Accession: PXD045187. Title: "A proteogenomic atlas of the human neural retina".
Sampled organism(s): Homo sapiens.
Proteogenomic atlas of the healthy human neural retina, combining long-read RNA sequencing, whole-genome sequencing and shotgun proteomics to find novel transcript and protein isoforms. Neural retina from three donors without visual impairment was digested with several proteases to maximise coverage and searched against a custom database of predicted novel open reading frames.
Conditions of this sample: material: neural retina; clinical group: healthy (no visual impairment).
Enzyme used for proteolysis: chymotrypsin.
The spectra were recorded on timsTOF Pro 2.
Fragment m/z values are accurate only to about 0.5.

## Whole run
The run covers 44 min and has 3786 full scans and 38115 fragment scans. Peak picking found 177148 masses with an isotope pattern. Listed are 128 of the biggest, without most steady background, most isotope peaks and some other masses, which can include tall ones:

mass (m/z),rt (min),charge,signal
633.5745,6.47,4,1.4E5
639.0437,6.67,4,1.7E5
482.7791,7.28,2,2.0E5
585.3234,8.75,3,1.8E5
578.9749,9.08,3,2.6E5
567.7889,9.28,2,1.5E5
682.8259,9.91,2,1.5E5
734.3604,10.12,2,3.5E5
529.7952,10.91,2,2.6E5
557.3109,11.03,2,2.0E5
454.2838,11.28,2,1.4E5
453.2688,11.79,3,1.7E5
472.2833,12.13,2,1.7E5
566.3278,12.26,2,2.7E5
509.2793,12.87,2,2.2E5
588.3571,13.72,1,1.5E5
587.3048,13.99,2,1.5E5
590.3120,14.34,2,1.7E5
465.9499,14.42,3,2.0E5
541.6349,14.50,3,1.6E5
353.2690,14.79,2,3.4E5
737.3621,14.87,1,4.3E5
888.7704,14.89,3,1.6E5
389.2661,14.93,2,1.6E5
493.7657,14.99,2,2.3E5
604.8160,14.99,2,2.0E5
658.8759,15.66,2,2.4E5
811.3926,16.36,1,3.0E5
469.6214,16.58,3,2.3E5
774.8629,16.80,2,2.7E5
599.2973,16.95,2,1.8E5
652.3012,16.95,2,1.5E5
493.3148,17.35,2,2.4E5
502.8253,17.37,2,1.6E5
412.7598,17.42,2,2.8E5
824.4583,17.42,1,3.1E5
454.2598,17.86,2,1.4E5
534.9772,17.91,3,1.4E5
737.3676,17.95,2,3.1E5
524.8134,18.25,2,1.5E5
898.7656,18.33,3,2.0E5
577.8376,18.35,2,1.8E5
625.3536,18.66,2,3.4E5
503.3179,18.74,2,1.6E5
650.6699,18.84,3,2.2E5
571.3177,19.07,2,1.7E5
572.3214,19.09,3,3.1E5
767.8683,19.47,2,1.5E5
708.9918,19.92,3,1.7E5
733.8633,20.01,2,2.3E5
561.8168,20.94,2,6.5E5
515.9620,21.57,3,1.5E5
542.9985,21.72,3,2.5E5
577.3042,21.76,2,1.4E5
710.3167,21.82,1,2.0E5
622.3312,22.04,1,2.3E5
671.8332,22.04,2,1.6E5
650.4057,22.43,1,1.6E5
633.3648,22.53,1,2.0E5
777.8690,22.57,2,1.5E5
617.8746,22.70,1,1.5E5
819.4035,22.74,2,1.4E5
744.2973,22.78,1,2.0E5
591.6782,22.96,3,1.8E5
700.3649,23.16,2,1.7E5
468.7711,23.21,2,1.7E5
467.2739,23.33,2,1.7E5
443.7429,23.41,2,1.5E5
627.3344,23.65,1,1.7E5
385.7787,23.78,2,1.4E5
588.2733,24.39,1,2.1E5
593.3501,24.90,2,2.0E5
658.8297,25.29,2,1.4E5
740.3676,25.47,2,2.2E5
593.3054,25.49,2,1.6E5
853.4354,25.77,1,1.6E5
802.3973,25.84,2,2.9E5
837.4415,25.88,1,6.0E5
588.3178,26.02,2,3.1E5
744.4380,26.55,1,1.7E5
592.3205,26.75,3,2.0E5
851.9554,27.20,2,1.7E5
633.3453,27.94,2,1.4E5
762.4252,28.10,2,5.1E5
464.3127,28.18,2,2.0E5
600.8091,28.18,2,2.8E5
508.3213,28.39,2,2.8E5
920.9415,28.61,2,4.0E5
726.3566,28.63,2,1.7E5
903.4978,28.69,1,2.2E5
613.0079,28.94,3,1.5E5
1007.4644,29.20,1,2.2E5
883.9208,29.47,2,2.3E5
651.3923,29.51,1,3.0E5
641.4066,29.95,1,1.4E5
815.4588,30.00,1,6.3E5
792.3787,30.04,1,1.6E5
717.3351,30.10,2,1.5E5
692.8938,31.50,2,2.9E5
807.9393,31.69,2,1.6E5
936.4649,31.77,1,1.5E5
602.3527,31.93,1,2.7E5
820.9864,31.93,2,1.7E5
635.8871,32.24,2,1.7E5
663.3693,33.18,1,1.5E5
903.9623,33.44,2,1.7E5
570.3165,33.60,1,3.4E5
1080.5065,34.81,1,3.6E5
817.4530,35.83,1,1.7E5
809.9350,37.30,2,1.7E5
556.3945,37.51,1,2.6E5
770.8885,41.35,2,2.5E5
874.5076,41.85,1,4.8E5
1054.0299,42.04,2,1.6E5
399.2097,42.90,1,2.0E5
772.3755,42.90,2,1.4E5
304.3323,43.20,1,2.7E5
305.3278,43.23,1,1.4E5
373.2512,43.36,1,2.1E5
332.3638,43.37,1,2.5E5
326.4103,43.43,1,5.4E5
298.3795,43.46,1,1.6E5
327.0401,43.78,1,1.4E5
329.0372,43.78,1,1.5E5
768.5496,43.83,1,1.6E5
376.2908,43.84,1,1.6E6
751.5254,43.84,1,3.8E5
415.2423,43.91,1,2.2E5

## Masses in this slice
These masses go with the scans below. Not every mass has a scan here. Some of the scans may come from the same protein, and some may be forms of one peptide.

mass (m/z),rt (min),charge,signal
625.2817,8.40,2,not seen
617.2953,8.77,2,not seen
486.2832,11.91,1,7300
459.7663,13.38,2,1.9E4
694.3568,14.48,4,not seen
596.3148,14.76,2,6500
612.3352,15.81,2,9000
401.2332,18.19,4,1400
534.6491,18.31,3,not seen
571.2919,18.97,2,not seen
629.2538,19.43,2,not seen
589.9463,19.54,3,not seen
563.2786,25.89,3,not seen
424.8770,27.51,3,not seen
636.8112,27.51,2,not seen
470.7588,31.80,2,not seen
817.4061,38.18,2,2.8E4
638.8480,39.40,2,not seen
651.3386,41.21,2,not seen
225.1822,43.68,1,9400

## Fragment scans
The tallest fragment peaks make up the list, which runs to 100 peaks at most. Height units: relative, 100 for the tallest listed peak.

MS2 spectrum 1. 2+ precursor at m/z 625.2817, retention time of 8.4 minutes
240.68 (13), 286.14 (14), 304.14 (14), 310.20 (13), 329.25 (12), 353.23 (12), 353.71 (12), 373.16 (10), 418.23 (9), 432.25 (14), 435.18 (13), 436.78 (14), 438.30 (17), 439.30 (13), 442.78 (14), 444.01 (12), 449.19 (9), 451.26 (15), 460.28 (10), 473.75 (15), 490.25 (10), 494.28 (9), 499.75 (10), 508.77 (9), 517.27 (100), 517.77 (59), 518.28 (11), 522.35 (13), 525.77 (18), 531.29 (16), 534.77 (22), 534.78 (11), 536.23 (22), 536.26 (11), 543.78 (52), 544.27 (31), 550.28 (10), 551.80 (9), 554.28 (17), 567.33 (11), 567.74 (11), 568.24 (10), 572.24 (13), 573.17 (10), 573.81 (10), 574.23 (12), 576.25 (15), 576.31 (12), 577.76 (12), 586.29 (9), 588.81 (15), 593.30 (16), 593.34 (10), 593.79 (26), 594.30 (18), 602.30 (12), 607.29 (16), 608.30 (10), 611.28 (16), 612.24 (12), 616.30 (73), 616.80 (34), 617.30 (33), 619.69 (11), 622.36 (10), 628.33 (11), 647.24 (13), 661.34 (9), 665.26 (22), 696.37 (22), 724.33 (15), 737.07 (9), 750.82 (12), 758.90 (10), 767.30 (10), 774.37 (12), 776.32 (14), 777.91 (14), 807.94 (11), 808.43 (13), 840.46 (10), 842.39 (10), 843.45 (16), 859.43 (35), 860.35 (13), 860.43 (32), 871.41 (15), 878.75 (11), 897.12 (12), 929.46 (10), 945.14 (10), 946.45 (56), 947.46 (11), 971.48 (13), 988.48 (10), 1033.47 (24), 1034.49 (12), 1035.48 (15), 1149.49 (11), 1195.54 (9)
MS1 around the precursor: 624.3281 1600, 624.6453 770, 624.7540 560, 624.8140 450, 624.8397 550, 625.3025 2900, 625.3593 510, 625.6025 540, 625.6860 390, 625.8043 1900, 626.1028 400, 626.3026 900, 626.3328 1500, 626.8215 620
Labelled peaks: 310.20 [y2]; 438.30 [y3]; 567.33 [y4]; 696.37 [y5]; 859.43 [y6]; 946.45 [y7]; 473.75 [y7++]; 1033.47 [y8]; 517.27 [y8++]; 304.14 [b3]; 554.28 [b5]; 550.28 [y4-NH3]; 842.39 [y6-NH3]; 929.46 [y7-NH3]; 286.14 [b3-H2O]; 373.16 [b4-H2O]; 536.23 [b5-H2O]; 665.26 [b6-H2O]; 616.30 [parent-H2O++]; 860.35 [y6 iso1]; 947.46 [y7 iso1]; 1034.49 [y8 iso1]
Plausible peptides:
1) TDSSYEEKKY (prob. 0.98)

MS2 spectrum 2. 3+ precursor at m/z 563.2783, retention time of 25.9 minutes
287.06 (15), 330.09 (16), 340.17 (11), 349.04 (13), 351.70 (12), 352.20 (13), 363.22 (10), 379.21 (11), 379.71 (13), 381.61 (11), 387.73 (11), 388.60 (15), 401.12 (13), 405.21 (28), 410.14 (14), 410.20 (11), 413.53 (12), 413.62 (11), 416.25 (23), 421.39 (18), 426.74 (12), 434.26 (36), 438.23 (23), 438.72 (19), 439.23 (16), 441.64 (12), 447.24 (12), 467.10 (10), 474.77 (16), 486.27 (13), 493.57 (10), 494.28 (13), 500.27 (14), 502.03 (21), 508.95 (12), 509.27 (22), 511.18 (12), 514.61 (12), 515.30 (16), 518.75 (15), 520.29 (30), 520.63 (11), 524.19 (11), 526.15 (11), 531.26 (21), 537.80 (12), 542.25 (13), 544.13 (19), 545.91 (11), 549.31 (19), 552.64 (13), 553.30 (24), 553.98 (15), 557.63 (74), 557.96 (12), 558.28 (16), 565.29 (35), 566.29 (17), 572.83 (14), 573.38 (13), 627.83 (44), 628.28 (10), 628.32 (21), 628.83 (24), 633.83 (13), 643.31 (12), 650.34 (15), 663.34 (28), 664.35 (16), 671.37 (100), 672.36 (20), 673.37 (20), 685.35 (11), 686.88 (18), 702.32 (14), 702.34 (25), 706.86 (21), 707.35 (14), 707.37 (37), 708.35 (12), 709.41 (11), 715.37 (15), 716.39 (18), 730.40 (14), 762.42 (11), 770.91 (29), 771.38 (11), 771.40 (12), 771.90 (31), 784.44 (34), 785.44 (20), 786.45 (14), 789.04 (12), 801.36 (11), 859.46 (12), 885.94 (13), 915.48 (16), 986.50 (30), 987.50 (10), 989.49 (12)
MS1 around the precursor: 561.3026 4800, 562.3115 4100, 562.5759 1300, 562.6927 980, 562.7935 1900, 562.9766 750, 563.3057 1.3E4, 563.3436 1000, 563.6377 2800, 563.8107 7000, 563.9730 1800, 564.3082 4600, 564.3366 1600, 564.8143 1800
Labelled peaks: 363.22 [y3]; 434.26 [y4]; 565.29 [y5]; 702.34 [y6]; 509.27 [y9++]; 671.37 [b6]; 784.44 [b7]; 915.48 [b8]; 986.50 [b9]; 627.83 [b11++]; 663.34 [b12++]; 706.86 [b13++]; 770.91 [b14++]; 416.25 [y4-H2O]; 685.35 [y6-NH3]; 340.17 [b3-H2O or y9+++]; 557.63 [parent-H2O+++]; 566.29 [y5 iso1]; 672.36 [b6 iso1]; 785.44 [b7 iso1]; 987.50 [b9 iso1]
Plausible peptides:
1) SNRVVDLMAHMASKE (prob. 0.99)

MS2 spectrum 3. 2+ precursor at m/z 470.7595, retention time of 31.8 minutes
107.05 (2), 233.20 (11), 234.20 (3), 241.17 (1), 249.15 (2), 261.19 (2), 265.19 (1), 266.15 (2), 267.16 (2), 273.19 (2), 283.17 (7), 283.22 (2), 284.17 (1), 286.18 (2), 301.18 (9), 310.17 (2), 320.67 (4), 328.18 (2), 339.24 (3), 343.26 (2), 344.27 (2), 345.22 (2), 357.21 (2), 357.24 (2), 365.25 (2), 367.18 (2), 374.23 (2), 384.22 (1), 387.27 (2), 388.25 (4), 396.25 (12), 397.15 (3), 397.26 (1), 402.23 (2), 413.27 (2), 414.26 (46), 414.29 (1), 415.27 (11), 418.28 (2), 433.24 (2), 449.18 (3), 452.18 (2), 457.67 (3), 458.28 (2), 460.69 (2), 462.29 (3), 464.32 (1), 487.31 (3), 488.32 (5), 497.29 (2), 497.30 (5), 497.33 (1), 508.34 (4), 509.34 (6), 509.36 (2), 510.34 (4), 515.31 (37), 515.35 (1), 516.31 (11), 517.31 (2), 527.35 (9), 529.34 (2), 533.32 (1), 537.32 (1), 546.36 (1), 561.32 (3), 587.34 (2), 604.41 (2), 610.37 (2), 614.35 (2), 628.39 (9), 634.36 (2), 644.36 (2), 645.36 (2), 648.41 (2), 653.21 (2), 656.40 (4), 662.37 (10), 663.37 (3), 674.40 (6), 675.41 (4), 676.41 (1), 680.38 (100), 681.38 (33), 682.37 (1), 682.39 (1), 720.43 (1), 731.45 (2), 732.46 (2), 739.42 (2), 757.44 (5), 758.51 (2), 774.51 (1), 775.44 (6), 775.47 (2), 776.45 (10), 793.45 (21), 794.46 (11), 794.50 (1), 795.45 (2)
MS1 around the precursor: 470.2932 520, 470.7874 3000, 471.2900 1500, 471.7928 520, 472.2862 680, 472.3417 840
Labelled peaks: 267.16 [y2]; 508.34 [y4]; 680.38 [y6]; 793.45 [y7]; 433.24 [b4]; 561.32 [b5]; 674.40 [b6]; 662.37 [y6-H2O]; 776.45 [y7-NH3]; 301.18 [b3-NH3]; 656.40 [b6-H2O]; 757.44 [b7-H2O]; 233.20 [a2]; 681.38 [y6 iso1]; 758.51 [b7-H2O iso1]; 794.46 [y7 iso1]
Plausible peptides:
1) FLGDKITF (prob. 0.99)

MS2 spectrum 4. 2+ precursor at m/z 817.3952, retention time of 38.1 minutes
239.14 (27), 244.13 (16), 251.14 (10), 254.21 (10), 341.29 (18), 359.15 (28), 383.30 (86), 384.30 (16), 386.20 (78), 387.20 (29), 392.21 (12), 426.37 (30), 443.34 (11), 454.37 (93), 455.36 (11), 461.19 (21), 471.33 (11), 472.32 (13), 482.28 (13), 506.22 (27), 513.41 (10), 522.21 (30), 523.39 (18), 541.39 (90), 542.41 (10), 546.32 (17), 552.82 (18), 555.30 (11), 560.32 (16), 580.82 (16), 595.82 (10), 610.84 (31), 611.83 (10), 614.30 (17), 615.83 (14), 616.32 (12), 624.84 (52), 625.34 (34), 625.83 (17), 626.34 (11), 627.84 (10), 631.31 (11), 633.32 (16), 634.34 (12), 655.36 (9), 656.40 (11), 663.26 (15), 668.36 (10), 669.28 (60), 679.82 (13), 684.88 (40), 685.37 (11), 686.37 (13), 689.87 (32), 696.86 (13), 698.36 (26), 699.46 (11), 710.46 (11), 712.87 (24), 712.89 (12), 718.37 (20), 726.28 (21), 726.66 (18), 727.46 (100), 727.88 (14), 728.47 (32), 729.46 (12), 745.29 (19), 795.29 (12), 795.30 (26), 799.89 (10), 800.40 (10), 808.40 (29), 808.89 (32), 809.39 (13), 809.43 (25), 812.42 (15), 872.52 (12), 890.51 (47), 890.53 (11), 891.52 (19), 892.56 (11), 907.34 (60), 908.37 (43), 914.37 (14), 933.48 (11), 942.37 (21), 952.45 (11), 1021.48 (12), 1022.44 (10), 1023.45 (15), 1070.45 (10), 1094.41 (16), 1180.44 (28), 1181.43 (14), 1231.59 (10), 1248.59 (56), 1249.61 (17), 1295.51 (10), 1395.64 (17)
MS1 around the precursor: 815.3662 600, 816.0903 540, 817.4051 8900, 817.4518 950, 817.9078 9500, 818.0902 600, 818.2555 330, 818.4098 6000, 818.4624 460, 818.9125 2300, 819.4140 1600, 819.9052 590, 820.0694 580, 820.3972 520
Labelled peaks: 239.14 [y2]; 386.20 [y3]; 907.34 [y7]; 1180.44 [y9]; 341.29 [b3]; 454.37 [b4]; 541.39 [b5]; 727.46 [b6]; 890.51 [b7]; 1248.59 [b10]; 624.84 [b10++]; 1395.64 [b11]; 726.28 [y6-H2O]; 710.46 [b6-NH3]; 872.52 [b7-H2O]; 1231.59 [b10-NH3]; 426.37 [a4]; 513.41 [a5]; 808.40 [parent-H2O++]; 387.20 [y3 iso1]; 455.36 [b4 iso1]; 542.41 [b5 iso1]; 908.37 [y7 iso1]; 1181.43 [y9 iso1]; 1249.61 [b10 iso1]
Plausible peptides:
1) VKLISWYDNEFGY (prob. 0.99)

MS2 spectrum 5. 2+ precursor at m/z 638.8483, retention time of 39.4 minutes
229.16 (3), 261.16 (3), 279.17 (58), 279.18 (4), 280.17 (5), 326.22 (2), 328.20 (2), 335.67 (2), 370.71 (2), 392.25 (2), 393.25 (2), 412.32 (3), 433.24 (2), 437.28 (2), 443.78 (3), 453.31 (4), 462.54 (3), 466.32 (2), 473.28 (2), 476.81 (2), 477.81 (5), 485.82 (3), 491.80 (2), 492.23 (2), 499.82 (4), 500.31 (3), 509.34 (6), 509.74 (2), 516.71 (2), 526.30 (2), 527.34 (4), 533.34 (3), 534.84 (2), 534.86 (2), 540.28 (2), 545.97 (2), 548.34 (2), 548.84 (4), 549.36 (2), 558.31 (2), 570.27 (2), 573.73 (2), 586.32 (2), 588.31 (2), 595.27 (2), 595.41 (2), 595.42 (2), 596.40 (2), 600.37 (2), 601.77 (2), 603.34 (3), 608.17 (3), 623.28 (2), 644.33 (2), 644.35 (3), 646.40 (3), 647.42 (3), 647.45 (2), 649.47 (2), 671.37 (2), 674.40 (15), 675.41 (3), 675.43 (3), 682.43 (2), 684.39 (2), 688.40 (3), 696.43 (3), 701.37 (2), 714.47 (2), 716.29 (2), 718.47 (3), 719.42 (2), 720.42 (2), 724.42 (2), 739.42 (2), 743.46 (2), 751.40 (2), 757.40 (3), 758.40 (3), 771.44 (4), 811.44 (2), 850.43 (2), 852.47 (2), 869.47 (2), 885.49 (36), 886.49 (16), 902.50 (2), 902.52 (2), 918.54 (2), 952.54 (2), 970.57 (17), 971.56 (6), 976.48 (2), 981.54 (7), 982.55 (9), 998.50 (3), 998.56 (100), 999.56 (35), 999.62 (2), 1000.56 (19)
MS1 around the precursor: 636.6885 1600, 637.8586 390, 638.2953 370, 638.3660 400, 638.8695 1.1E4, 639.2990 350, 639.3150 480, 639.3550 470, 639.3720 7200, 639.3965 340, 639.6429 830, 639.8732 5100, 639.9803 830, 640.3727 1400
Labelled peaks: 279.17 [y2]; 392.25 [y3]; 603.34 [y5]; 412.32 [b4]; 527.34 [b5]; 674.40 [b6]; 771.44 [b7]; 885.49 [b8]; 998.56 [b9]; 261.16 [y2-H2O]; 586.32 [y5-NH3]; 509.34 [b5-H2O]; 981.54 [b9-NH3]; 646.40 [a6]; 743.46 [a7]; 970.57 [a9]; 675.41 [b6 iso1]; 886.49 [b8 iso1]; 999.56 [b9 iso1]
Plausible peptides:
1) KLGLDFPNLPY (prob. 0.99)

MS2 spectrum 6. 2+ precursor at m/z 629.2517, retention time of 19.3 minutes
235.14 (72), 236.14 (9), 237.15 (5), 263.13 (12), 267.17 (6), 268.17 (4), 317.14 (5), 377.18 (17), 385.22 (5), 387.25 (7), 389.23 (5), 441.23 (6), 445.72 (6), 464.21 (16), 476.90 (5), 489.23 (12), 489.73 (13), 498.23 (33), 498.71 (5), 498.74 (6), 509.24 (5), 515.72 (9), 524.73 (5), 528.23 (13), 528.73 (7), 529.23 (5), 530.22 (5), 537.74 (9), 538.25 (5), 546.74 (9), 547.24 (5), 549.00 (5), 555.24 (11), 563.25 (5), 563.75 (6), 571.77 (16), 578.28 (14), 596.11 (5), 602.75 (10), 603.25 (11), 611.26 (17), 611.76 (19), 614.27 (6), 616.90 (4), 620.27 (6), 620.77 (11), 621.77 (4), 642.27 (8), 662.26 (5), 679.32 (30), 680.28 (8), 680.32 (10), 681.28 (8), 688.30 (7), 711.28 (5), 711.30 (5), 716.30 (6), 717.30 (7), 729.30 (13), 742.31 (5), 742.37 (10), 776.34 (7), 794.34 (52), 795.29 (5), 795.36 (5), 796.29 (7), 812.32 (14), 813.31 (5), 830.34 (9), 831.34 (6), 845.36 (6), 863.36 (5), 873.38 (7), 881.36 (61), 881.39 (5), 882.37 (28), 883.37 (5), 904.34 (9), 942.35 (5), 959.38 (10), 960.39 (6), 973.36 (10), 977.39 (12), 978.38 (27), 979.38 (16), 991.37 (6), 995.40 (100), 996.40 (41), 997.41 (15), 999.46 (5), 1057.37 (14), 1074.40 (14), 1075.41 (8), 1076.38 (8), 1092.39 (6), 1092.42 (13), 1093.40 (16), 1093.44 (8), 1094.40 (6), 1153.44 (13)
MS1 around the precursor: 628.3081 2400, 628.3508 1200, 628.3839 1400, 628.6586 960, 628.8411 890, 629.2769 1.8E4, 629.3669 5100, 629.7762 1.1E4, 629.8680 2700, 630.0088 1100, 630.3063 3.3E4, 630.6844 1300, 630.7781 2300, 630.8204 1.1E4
Labelled peaks: 267.17 [y2]; 441.23 [y4]; 578.28 [y5]; 679.32 [y6]; 794.34 [y7]; 881.36 [y8]; 995.40 [y9]; 498.23 [y9++]; 571.77 [y10++]; 263.13 [b2]; 377.18 [b3]; 464.21 [b4]; 904.34 [b8]; 991.37 [b9]; 1092.42 [b10]; 546.74 [b10++]; 776.34 [y7-H2O]; 863.36 [y8-H2O]; 977.39 [y9-H2O]; 978.38 [y9-NH3]; 662.26 [b6-H2O]; 973.36 [b9-H2O]; 1074.40 [b10-H2O]; 235.14 [a2]; 620.27 [parent-H2O++]; 795.29 [y7 iso1]; 979.38 [y9-NH3 iso1]; 996.40 [y9 iso1]
Plausible peptides:
1) DFNSDTHSSTF (prob. 0.99)

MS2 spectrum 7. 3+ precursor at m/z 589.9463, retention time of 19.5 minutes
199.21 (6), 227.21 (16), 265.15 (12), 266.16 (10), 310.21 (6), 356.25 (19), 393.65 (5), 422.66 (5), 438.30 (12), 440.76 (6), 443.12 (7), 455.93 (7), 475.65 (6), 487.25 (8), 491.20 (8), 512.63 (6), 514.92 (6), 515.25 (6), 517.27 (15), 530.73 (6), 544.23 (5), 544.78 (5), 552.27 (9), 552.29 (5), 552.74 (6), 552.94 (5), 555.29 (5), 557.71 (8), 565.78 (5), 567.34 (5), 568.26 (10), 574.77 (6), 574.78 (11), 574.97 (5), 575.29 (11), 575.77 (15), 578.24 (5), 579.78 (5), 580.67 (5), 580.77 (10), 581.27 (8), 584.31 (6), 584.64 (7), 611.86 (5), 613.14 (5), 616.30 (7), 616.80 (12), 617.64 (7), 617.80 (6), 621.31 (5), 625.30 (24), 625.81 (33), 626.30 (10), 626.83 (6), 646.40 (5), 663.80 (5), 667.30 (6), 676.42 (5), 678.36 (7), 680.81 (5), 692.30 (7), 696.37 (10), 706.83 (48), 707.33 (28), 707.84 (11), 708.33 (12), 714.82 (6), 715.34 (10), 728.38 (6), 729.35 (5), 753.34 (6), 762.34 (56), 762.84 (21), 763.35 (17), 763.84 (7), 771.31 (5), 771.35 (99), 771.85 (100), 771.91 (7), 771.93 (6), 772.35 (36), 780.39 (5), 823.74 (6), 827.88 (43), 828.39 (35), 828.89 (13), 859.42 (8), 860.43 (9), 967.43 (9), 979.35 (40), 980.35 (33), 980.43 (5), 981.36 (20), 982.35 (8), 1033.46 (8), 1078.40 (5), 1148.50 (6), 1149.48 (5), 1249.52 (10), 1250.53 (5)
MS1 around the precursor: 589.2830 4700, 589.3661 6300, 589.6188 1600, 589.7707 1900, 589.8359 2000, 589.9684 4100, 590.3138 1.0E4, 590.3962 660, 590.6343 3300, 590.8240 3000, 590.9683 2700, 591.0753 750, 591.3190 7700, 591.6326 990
Against scan 1, this peptide measures about 518.27 Da heavier. Shared peaks include that scan's y2, y3, y4, y5, y6, y8 and y8++.
Labelled peaks: 310.21 [y2]; 438.30 [y3]; 567.34 [y4]; 696.37 [y5]; 859.42 [y6]; 1033.46 [y8]; 517.27 [y8++]; 1148.50 [y9]; 574.78 [y9++]; 1249.52 [y10]; 625.30 [y10++]; 706.83 [y11++]; 771.35 [y12++]; 827.88 [y13++]; 227.21 [b2]; 356.25 [b3]; 678.36 [y5-H2O]; 762.34 [y12-H2O++]; 199.21 [a2]; 1149.48 [y9 iso1]; 1250.53 [y10 iso1]
Plausible peptides:
1) LLEYTDSSYEEKKY (prob. 0.99)

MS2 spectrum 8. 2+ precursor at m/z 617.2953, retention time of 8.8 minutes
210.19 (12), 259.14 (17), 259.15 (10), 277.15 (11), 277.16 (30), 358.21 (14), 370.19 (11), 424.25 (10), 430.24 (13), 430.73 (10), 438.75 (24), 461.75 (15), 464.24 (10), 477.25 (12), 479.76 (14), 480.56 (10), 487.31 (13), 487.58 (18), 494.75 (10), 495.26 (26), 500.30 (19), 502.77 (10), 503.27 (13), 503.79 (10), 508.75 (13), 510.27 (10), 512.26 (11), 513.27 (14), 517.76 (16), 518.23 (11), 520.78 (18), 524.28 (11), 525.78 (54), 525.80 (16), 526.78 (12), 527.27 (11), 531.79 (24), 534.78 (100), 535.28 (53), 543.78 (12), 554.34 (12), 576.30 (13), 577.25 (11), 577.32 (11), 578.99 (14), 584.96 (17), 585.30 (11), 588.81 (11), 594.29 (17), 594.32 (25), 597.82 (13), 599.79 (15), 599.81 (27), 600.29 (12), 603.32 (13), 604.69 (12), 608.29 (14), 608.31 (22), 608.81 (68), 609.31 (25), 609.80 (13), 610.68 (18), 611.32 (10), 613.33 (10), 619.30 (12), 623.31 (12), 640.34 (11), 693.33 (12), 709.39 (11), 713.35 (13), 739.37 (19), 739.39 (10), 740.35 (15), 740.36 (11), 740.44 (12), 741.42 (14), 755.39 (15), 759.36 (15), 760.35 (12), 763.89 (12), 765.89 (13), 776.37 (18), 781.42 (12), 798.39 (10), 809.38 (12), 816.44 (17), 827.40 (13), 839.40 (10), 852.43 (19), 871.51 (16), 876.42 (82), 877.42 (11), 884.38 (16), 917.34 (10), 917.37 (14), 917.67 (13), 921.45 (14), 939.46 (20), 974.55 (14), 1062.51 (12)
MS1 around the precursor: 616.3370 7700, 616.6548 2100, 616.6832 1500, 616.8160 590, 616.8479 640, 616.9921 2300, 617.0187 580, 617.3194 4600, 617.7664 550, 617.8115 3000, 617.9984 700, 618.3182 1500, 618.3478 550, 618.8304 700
Labelled peaks: 611.32 [y5]; 739.37 [y6]; 876.42 [y7]; 1062.51 [y9]; 259.14 [b3]; 358.21 [b4]; 495.26 [b5]; 623.31 [b6]; 852.43 [b8]; 939.46 [b9]; 534.78 [b10++]; 277.16 [y2-H2O]; 594.32 [y5-NH3]; 477.25 [b5-H2O]; 921.45 [b9-H2O]; 525.78 [b10-H2O++]; 608.31 [parent-H2O++]; 877.42 [y7 iso1]
Plausible peptides:
1) GNSVHQKTSEF (prob. 0.99)

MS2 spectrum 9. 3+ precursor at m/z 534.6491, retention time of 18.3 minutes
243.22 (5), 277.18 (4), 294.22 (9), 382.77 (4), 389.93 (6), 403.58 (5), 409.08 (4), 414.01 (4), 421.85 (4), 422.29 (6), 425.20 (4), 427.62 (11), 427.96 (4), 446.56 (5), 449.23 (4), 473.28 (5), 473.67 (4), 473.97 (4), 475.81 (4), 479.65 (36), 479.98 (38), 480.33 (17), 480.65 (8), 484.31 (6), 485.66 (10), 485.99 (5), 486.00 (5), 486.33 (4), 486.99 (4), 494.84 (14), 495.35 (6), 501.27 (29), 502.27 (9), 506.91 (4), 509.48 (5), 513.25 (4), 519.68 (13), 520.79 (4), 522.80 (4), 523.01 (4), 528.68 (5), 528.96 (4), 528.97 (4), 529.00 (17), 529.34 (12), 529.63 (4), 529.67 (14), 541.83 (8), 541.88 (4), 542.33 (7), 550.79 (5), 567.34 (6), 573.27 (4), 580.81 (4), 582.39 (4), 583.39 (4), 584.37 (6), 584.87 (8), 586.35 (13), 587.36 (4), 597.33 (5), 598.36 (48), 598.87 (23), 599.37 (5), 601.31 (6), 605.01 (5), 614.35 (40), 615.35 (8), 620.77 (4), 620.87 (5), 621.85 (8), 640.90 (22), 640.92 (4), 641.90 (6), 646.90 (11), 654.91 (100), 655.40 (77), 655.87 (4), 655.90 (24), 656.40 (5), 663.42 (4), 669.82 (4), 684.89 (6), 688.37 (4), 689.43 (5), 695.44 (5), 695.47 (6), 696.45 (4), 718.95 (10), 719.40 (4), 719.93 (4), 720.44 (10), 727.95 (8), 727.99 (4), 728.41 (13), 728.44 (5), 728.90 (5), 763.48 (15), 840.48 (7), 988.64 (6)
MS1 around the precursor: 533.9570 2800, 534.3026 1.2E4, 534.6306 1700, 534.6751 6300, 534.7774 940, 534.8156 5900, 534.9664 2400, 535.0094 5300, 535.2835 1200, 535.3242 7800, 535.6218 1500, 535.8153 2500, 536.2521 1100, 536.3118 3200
Labelled peaks: 294.22 [y2]; 763.48 [y6]; 988.64 [y8]; 494.84 [y8++]; 501.27 [b4]; 614.35 [b5]; 598.36 [b10++]; 654.91 [b11++]; 718.95 [b12++]; 479.98 [b12+++]; 586.35 [a5]; 529.00 [parent-H2O+++]; 502.27 [b4 iso1]
Plausible peptides:
1) RSEQLPKKDIIKF (prob. 0.99)

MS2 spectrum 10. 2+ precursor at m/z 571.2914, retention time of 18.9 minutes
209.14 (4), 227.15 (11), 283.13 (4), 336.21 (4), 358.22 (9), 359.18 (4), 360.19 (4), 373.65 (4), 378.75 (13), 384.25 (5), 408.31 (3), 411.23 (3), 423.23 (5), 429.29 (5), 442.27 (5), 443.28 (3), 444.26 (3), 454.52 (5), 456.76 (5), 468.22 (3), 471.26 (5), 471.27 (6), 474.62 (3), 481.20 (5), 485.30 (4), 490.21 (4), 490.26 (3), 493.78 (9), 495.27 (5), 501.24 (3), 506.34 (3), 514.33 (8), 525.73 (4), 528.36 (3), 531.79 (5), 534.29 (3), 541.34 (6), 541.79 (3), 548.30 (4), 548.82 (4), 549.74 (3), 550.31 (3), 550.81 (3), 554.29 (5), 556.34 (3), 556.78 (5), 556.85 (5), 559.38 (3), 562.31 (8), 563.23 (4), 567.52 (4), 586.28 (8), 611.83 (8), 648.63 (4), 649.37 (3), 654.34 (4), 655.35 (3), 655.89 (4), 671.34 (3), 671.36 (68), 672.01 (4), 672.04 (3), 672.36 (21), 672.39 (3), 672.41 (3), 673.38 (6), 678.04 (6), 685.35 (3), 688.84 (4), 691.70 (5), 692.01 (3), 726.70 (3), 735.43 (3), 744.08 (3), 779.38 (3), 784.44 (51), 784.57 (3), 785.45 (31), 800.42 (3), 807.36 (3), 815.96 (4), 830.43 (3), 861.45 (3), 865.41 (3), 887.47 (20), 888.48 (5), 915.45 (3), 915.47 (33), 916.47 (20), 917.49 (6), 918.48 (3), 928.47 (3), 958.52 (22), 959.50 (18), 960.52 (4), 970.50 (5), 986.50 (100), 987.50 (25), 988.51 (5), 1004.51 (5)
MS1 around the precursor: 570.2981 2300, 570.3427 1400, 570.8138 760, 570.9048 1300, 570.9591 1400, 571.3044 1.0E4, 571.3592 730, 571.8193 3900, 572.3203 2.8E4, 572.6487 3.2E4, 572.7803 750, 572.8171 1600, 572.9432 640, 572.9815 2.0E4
Compared with scan 2, the neutral mass is about 546.24 Da lighter. The peaks in common include that scan's b6, b8 and b9.
Labelled peaks: 227.15 [y2]; 471.27 [y4]; 586.28 [y5]; 685.35 [y6]; 784.44 [y7]; 556.34 [b5]; 671.36 [b6]; 915.47 [b8]; 986.50 [b9]; 493.78 [b9++]; 209.14 [y2-H2O]; 654.34 [b6-NH3]; 429.29 [a4]; 887.47 [a8]; 958.52 [a9]; 358.22 [y3 or b3]; 562.31 [parent-H2O++]; 916.47 [b8 iso1]; 987.50 [b9 iso1]
Plausible peptides:
1) SNRVVDLMAH (prob. 0.98)

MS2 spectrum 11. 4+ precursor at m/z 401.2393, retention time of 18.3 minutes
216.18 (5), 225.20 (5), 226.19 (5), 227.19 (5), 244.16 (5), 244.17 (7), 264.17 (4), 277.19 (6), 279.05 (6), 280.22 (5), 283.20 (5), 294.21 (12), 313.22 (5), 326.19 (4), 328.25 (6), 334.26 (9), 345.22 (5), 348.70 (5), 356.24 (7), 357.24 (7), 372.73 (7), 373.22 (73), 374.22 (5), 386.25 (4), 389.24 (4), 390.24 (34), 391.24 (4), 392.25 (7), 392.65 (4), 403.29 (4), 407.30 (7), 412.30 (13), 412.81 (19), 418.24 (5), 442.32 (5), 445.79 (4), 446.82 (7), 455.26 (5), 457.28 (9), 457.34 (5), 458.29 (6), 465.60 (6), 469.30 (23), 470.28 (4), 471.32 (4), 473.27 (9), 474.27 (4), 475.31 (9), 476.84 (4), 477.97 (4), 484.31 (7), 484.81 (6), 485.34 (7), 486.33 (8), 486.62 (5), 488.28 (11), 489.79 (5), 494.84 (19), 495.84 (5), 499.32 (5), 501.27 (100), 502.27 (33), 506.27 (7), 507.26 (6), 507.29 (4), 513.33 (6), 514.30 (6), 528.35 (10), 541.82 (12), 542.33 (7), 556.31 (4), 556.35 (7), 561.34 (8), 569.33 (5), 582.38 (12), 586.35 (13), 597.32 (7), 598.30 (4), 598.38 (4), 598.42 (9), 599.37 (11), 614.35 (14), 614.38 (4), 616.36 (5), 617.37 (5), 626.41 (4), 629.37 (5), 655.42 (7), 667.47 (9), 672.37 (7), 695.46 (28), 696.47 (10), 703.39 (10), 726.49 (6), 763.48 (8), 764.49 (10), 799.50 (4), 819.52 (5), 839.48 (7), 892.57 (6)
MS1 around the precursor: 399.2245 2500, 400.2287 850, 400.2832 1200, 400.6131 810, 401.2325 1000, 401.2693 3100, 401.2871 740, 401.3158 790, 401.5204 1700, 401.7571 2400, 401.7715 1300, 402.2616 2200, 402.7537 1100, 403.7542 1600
The same neutral mass as scan 9, in a different charge state and at about the same time. Shared peaks include that scan's b4, b5, b10++, y2, y6 and y8++.
Labelled peaks: 294.21 [y2]; 407.30 [y3]; 763.48 [y6]; 494.84 [y8++]; 244.17 [b2]; 373.22 [b3]; 501.27 [b4]; 614.35 [b5]; 839.48 [b7]; 541.82 [b9++]; 598.42 [b10++]; 390.24 [y3-NH3]; 475.31 [b8-H2O++]; 473.27 [a4]; 586.35 [a5]; 374.22 [b3 iso1]; 391.24 [y3-NH3 iso1]; 502.27 [b4 iso1]
Plausible peptides:
1) RSEQLPKKDIIKF (prob. 0.99)

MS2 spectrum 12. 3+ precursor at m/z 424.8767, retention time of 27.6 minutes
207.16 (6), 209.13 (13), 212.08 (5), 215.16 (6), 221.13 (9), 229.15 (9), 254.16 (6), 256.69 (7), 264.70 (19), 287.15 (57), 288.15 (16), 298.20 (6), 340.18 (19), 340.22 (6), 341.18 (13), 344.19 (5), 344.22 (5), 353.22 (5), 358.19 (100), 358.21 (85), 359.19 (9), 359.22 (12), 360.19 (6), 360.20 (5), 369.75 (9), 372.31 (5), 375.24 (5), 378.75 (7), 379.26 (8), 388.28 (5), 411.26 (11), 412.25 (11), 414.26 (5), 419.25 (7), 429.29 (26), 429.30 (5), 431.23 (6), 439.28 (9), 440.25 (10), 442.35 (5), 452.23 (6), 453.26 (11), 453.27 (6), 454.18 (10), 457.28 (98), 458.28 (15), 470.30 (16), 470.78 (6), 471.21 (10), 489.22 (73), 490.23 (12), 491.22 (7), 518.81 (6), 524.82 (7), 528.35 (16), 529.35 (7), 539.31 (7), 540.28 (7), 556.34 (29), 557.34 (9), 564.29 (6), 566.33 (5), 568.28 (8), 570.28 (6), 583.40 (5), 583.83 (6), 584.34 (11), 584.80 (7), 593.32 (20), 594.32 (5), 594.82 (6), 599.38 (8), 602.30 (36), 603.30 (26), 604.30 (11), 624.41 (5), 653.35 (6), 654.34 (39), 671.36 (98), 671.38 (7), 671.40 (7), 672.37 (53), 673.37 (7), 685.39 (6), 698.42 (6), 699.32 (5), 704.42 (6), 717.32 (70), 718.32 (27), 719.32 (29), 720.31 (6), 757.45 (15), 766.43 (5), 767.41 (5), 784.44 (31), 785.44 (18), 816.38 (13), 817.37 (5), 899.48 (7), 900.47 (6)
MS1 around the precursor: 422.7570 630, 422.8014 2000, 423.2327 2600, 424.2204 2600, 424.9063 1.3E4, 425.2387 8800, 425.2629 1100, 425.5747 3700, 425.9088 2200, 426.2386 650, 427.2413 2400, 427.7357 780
Compared with scan 10, this peptide measures about 131.04 Da heavier. Recurring here: scan 10's b5 and b6. Moved by the same mass: that scan's y4 to 602.30 (y5 here), y5 to 717.32 (y6 here), y6 to 816.38 (y7 here).
Labelled peaks: 287.15 [y2]; 489.22 [y4]; 602.30 [y5]; 717.32 [y6]; 816.38 [y7]; 593.32 [y10++]; 457.28 [b4]; 229.15 [b4++]; 556.34 [b5]; 671.36 [b6]; 784.44 [b7]; 439.28 [b4-H2O]; 440.25 [b4-NH3]; 429.29 [a4]; 340.18 [b3-H2O or y3-H2O]; 358.19 [y3 or b3]; 490.23 [y4 iso1]; 557.34 [b5 iso1]; 718.32 [y6 iso1]; 785.44 [b7 iso1]; 817.37 [y7 iso1]
Plausible peptides:
1) SNRVVDLMAHM (prob. 0.99)

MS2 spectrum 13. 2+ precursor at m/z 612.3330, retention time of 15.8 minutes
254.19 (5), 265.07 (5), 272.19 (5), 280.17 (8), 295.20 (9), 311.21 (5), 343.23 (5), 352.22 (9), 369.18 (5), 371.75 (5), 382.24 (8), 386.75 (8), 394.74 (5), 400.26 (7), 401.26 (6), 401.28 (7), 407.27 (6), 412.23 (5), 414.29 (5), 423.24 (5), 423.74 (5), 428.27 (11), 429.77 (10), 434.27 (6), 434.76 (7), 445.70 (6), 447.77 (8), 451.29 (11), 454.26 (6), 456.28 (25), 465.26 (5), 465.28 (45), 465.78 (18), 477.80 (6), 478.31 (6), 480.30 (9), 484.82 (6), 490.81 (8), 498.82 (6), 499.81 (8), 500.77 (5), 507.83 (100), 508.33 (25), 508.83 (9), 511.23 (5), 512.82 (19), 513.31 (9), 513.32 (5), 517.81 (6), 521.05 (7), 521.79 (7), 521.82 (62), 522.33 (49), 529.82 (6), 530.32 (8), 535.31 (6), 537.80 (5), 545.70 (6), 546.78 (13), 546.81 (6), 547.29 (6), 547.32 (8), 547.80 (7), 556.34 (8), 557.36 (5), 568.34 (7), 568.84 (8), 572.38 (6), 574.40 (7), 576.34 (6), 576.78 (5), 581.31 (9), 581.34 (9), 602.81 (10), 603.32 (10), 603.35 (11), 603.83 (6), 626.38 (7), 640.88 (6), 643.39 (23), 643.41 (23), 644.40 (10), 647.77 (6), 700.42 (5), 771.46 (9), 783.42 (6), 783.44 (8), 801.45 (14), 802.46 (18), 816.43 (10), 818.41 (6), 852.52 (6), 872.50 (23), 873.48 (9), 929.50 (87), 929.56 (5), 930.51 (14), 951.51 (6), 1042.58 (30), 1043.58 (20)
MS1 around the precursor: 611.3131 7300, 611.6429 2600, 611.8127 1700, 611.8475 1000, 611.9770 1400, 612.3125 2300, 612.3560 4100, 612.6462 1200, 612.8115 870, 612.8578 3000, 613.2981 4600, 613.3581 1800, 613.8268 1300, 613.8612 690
Labelled peaks: 295.20 [y2]; 352.22 [y3]; 423.24 [y4]; 581.34 [y6]; 951.51 [y9]; 568.84 [y11++]; 530.32 [b5]; 643.39 [b6]; 700.42 [b7]; 801.45 [b8]; 872.50 [b9]; 929.50 [b10]; 465.28 [b10++]; 1042.58 [b11]; 521.82 [b11++]; 513.31 [b5-NH3]; 626.38 [b6-NH3]; 783.44 [b8-H2O]; 603.35 [parent-H2O++]; 873.48 [b9 iso1]; 1043.58 [b11 iso1]
Plausible peptides:
1) SGKKELGTAGLY (prob. 0.99)

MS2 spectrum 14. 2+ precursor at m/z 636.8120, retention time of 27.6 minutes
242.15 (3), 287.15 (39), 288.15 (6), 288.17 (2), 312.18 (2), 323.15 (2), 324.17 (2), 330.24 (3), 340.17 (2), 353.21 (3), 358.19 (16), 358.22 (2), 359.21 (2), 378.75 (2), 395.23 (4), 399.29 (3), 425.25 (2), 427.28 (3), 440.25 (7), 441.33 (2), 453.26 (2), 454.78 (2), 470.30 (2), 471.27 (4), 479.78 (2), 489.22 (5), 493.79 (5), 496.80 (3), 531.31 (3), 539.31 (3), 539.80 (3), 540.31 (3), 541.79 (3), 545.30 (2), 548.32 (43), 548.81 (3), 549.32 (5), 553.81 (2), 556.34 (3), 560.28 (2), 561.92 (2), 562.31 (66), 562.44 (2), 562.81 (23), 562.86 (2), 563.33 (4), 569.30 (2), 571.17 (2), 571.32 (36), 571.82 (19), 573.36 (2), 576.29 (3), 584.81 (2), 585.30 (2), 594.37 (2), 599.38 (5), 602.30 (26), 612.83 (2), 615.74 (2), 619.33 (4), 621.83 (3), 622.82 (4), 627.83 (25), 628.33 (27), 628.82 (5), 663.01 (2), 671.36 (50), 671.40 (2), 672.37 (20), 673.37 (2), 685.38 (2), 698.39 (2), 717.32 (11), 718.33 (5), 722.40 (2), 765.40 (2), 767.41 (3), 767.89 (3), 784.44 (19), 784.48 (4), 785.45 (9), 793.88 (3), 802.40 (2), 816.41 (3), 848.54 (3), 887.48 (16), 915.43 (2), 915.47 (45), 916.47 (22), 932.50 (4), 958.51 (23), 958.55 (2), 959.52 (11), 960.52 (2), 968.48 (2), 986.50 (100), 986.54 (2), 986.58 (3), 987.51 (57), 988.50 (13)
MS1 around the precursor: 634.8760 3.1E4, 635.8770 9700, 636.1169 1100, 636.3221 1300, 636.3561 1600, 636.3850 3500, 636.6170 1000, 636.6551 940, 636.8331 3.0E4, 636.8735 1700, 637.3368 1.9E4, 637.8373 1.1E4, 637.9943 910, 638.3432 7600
The same neutral mass as scan 12, in a different charge state and at about the same time. The peaks in common include scan 12's b5, b6, b7, y2, y4, y5, y6 and y7.
Labelled peaks: 287.15 [y2]; 489.22 [y4]; 602.30 [y5]; 717.32 [y6]; 816.41 [y7]; 915.47 [y8]; 556.34 [b5]; 671.36 [b6]; 784.44 [b7]; 986.50 [b9]; 562.31 [b10++]; 440.25 [b4-NH3]; 539.31 [b5-NH3]; 767.41 [b7-NH3]; 330.24 [a3]; 887.48 [a8]; 958.51 [a9]; 358.19 [y3 or b3]; 627.83 [parent-H2O++]; 441.33 [b4-NH3 iso1]; 718.33 [y6 iso1]; 916.47 [y8 iso1]
Plausible peptides:
1) SNRVVDLMAHM (prob. 0.99)

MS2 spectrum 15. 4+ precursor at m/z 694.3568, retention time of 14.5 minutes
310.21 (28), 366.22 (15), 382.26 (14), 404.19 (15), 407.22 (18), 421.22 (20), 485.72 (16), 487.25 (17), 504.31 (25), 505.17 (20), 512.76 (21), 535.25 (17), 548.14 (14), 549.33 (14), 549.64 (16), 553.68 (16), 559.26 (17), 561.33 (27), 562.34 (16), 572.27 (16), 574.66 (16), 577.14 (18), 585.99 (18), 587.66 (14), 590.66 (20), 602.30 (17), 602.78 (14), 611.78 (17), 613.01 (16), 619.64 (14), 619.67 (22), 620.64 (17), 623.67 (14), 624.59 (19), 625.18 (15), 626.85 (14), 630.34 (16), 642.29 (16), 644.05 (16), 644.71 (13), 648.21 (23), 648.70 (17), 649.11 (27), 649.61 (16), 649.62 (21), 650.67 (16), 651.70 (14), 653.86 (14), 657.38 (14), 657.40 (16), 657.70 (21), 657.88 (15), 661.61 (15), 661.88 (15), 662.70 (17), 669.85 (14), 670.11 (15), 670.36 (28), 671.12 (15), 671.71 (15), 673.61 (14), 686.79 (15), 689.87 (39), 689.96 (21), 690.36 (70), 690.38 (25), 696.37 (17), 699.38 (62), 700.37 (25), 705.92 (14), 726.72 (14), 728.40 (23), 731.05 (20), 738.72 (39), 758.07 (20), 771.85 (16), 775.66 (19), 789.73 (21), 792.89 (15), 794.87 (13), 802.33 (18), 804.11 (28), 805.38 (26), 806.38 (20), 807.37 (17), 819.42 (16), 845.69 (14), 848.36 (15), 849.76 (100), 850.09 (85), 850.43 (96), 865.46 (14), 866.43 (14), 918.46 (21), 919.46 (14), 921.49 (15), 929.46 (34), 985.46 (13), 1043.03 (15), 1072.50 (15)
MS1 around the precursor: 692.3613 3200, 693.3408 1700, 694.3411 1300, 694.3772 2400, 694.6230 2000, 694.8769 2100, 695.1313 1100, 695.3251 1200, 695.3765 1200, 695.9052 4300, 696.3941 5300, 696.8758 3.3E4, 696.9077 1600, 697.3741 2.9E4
Labelled peaks: 310.21 [y2]; 407.22 [y3]; 504.31 [y4]; 561.33 [y5]; 690.36 [y6]; 805.38 [y7]; 918.46 [y8]; 849.76 [y22+++]; 699.38 [b6]; 705.92 [b12++]; 929.46 [b16++]; 1043.03 [b18++]; 738.72 [b19+++]; 487.25 [y4-NH3]; 689.87 [parent-H2O++++]; 700.37 [b6 iso1]; 919.46 [y8 iso1]
Plausible peptides:
1) VKLNEDKPKETKSEETLDEGPPKY (prob. 0.99)

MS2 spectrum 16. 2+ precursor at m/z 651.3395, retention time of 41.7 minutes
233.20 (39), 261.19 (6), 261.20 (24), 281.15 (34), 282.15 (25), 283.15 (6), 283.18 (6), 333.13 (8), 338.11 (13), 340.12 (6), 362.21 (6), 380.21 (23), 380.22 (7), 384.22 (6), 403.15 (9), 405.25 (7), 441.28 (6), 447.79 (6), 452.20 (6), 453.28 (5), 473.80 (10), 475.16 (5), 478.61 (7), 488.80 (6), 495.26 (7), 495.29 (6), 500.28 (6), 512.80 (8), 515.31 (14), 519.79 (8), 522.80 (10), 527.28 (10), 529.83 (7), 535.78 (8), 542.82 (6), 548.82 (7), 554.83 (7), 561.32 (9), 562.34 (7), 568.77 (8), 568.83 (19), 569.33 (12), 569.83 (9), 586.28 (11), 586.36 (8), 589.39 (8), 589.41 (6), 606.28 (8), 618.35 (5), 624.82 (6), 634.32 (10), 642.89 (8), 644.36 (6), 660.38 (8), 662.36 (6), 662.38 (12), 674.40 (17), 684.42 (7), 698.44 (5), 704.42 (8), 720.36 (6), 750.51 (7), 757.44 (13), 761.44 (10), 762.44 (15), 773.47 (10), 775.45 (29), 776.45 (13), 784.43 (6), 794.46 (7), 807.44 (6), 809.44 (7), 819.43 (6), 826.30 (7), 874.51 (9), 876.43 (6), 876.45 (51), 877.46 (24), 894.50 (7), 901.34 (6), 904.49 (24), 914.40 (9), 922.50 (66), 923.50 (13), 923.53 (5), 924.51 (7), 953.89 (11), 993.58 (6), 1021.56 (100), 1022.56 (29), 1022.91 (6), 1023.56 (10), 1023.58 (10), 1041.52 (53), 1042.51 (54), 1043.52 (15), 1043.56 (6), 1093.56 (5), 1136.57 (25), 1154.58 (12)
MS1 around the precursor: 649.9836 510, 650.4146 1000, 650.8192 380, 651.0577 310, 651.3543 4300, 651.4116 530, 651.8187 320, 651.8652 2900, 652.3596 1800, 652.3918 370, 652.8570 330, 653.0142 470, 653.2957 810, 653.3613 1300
Relative to scan 3, the neutral mass is about 361.16 Da heavier. Recurring here: scan 3's b5 and b6. Moved by the same mass: scan 3's y6 to 1041.52 (y9 here), y7 to 1154.58 (y10 here).
Labelled peaks: 281.15 [y2]; 380.21 [y3]; 527.28 [y4]; 1041.52 [y9]; 1154.58 [y10]; 261.20 [b2]; 561.32 [b5]; 674.40 [b6]; 775.45 [b7]; 922.50 [b8]; 1021.56 [b9]; 1136.57 [b10]; 362.21 [y3-H2O]; 757.44 [b7-H2O]; 904.49 [b8-H2O]; 233.20 [a2]; 405.25 [a4]; 894.50 [a8]; 993.58 [a9]; 568.77 [b10++ or y10-H2O++]; 776.45 [b7 iso1]; 923.50 [b8 iso1]; 1022.56 [b9 iso1]
Plausible peptides:
1) FLGDKITFVDF (prob. 0.99)

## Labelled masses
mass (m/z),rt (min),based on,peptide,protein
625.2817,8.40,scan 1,TDSSYEEKKY,GSTM2 (or a close relative)
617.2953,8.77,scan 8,GNSVHQKTSEF,MAP4
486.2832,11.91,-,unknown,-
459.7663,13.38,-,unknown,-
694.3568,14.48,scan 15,VKLNEDKPKETKSEETLDEGPPKY,FKBP3
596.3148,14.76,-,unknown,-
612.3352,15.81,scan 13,SGKKELGTAGLY,MAP4
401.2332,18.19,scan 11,RSEQLPKKDIIKF,FKBP3
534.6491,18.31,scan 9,RSEQLPKKDIIKF,FKBP3
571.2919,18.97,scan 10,SNRVVDLMAH,GAPDH
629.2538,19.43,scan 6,DFNSDTHSSTF,GAPDH
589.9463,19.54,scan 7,LLEYTDSSYEEKKY,GSTM2 (or a close relative)
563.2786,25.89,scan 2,SNRVVDLMAHMASKE,GAPDH
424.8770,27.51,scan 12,SNRVVDLMAHM,GAPDH
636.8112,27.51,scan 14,SNRVVDLMAHM,GAPDH
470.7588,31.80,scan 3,FLGDKITF,GSTM2
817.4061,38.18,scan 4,VKLISWYDNEFGY,GAPDH
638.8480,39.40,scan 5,KLGLDFPNLPY,GSTM2 (or a close relative)
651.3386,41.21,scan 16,FLGDKITFVDF,GSTM2
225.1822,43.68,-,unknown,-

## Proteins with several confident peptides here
- Scans 1, 3, 5, 7 and 16: 5 peptides of Glutathione S-transferase Mu 2 (GSTM2, P28161). These scans cover residues 20-33, 52-62 and 148-158 of its 218 residues. 3 of the peptides could also come from a close relative.
- Scans 2, 4, 6, 10, 12 and 14: 5 peptides of Glyceraldehyde-3-phosphate dehydrogenase (GAPDH, P04406). These scans cover residues 285-295 and 308-335 of its 335 residues.
- Scans 8 and 13: 2 peptides of Isoform 3 of Microtubule-associated protein 4 (MAP4, P27816-3). These scans cover residues 119-129 and 408-419 of its 539 residues.
- Scans 9, 11 and 15: 2 peptides of Peptidyl-prolyl cis-trans isomerase FKBP3 (FKBP3, Q00688). These scans cover residues 16-28 and 88-111 of its 224 residues.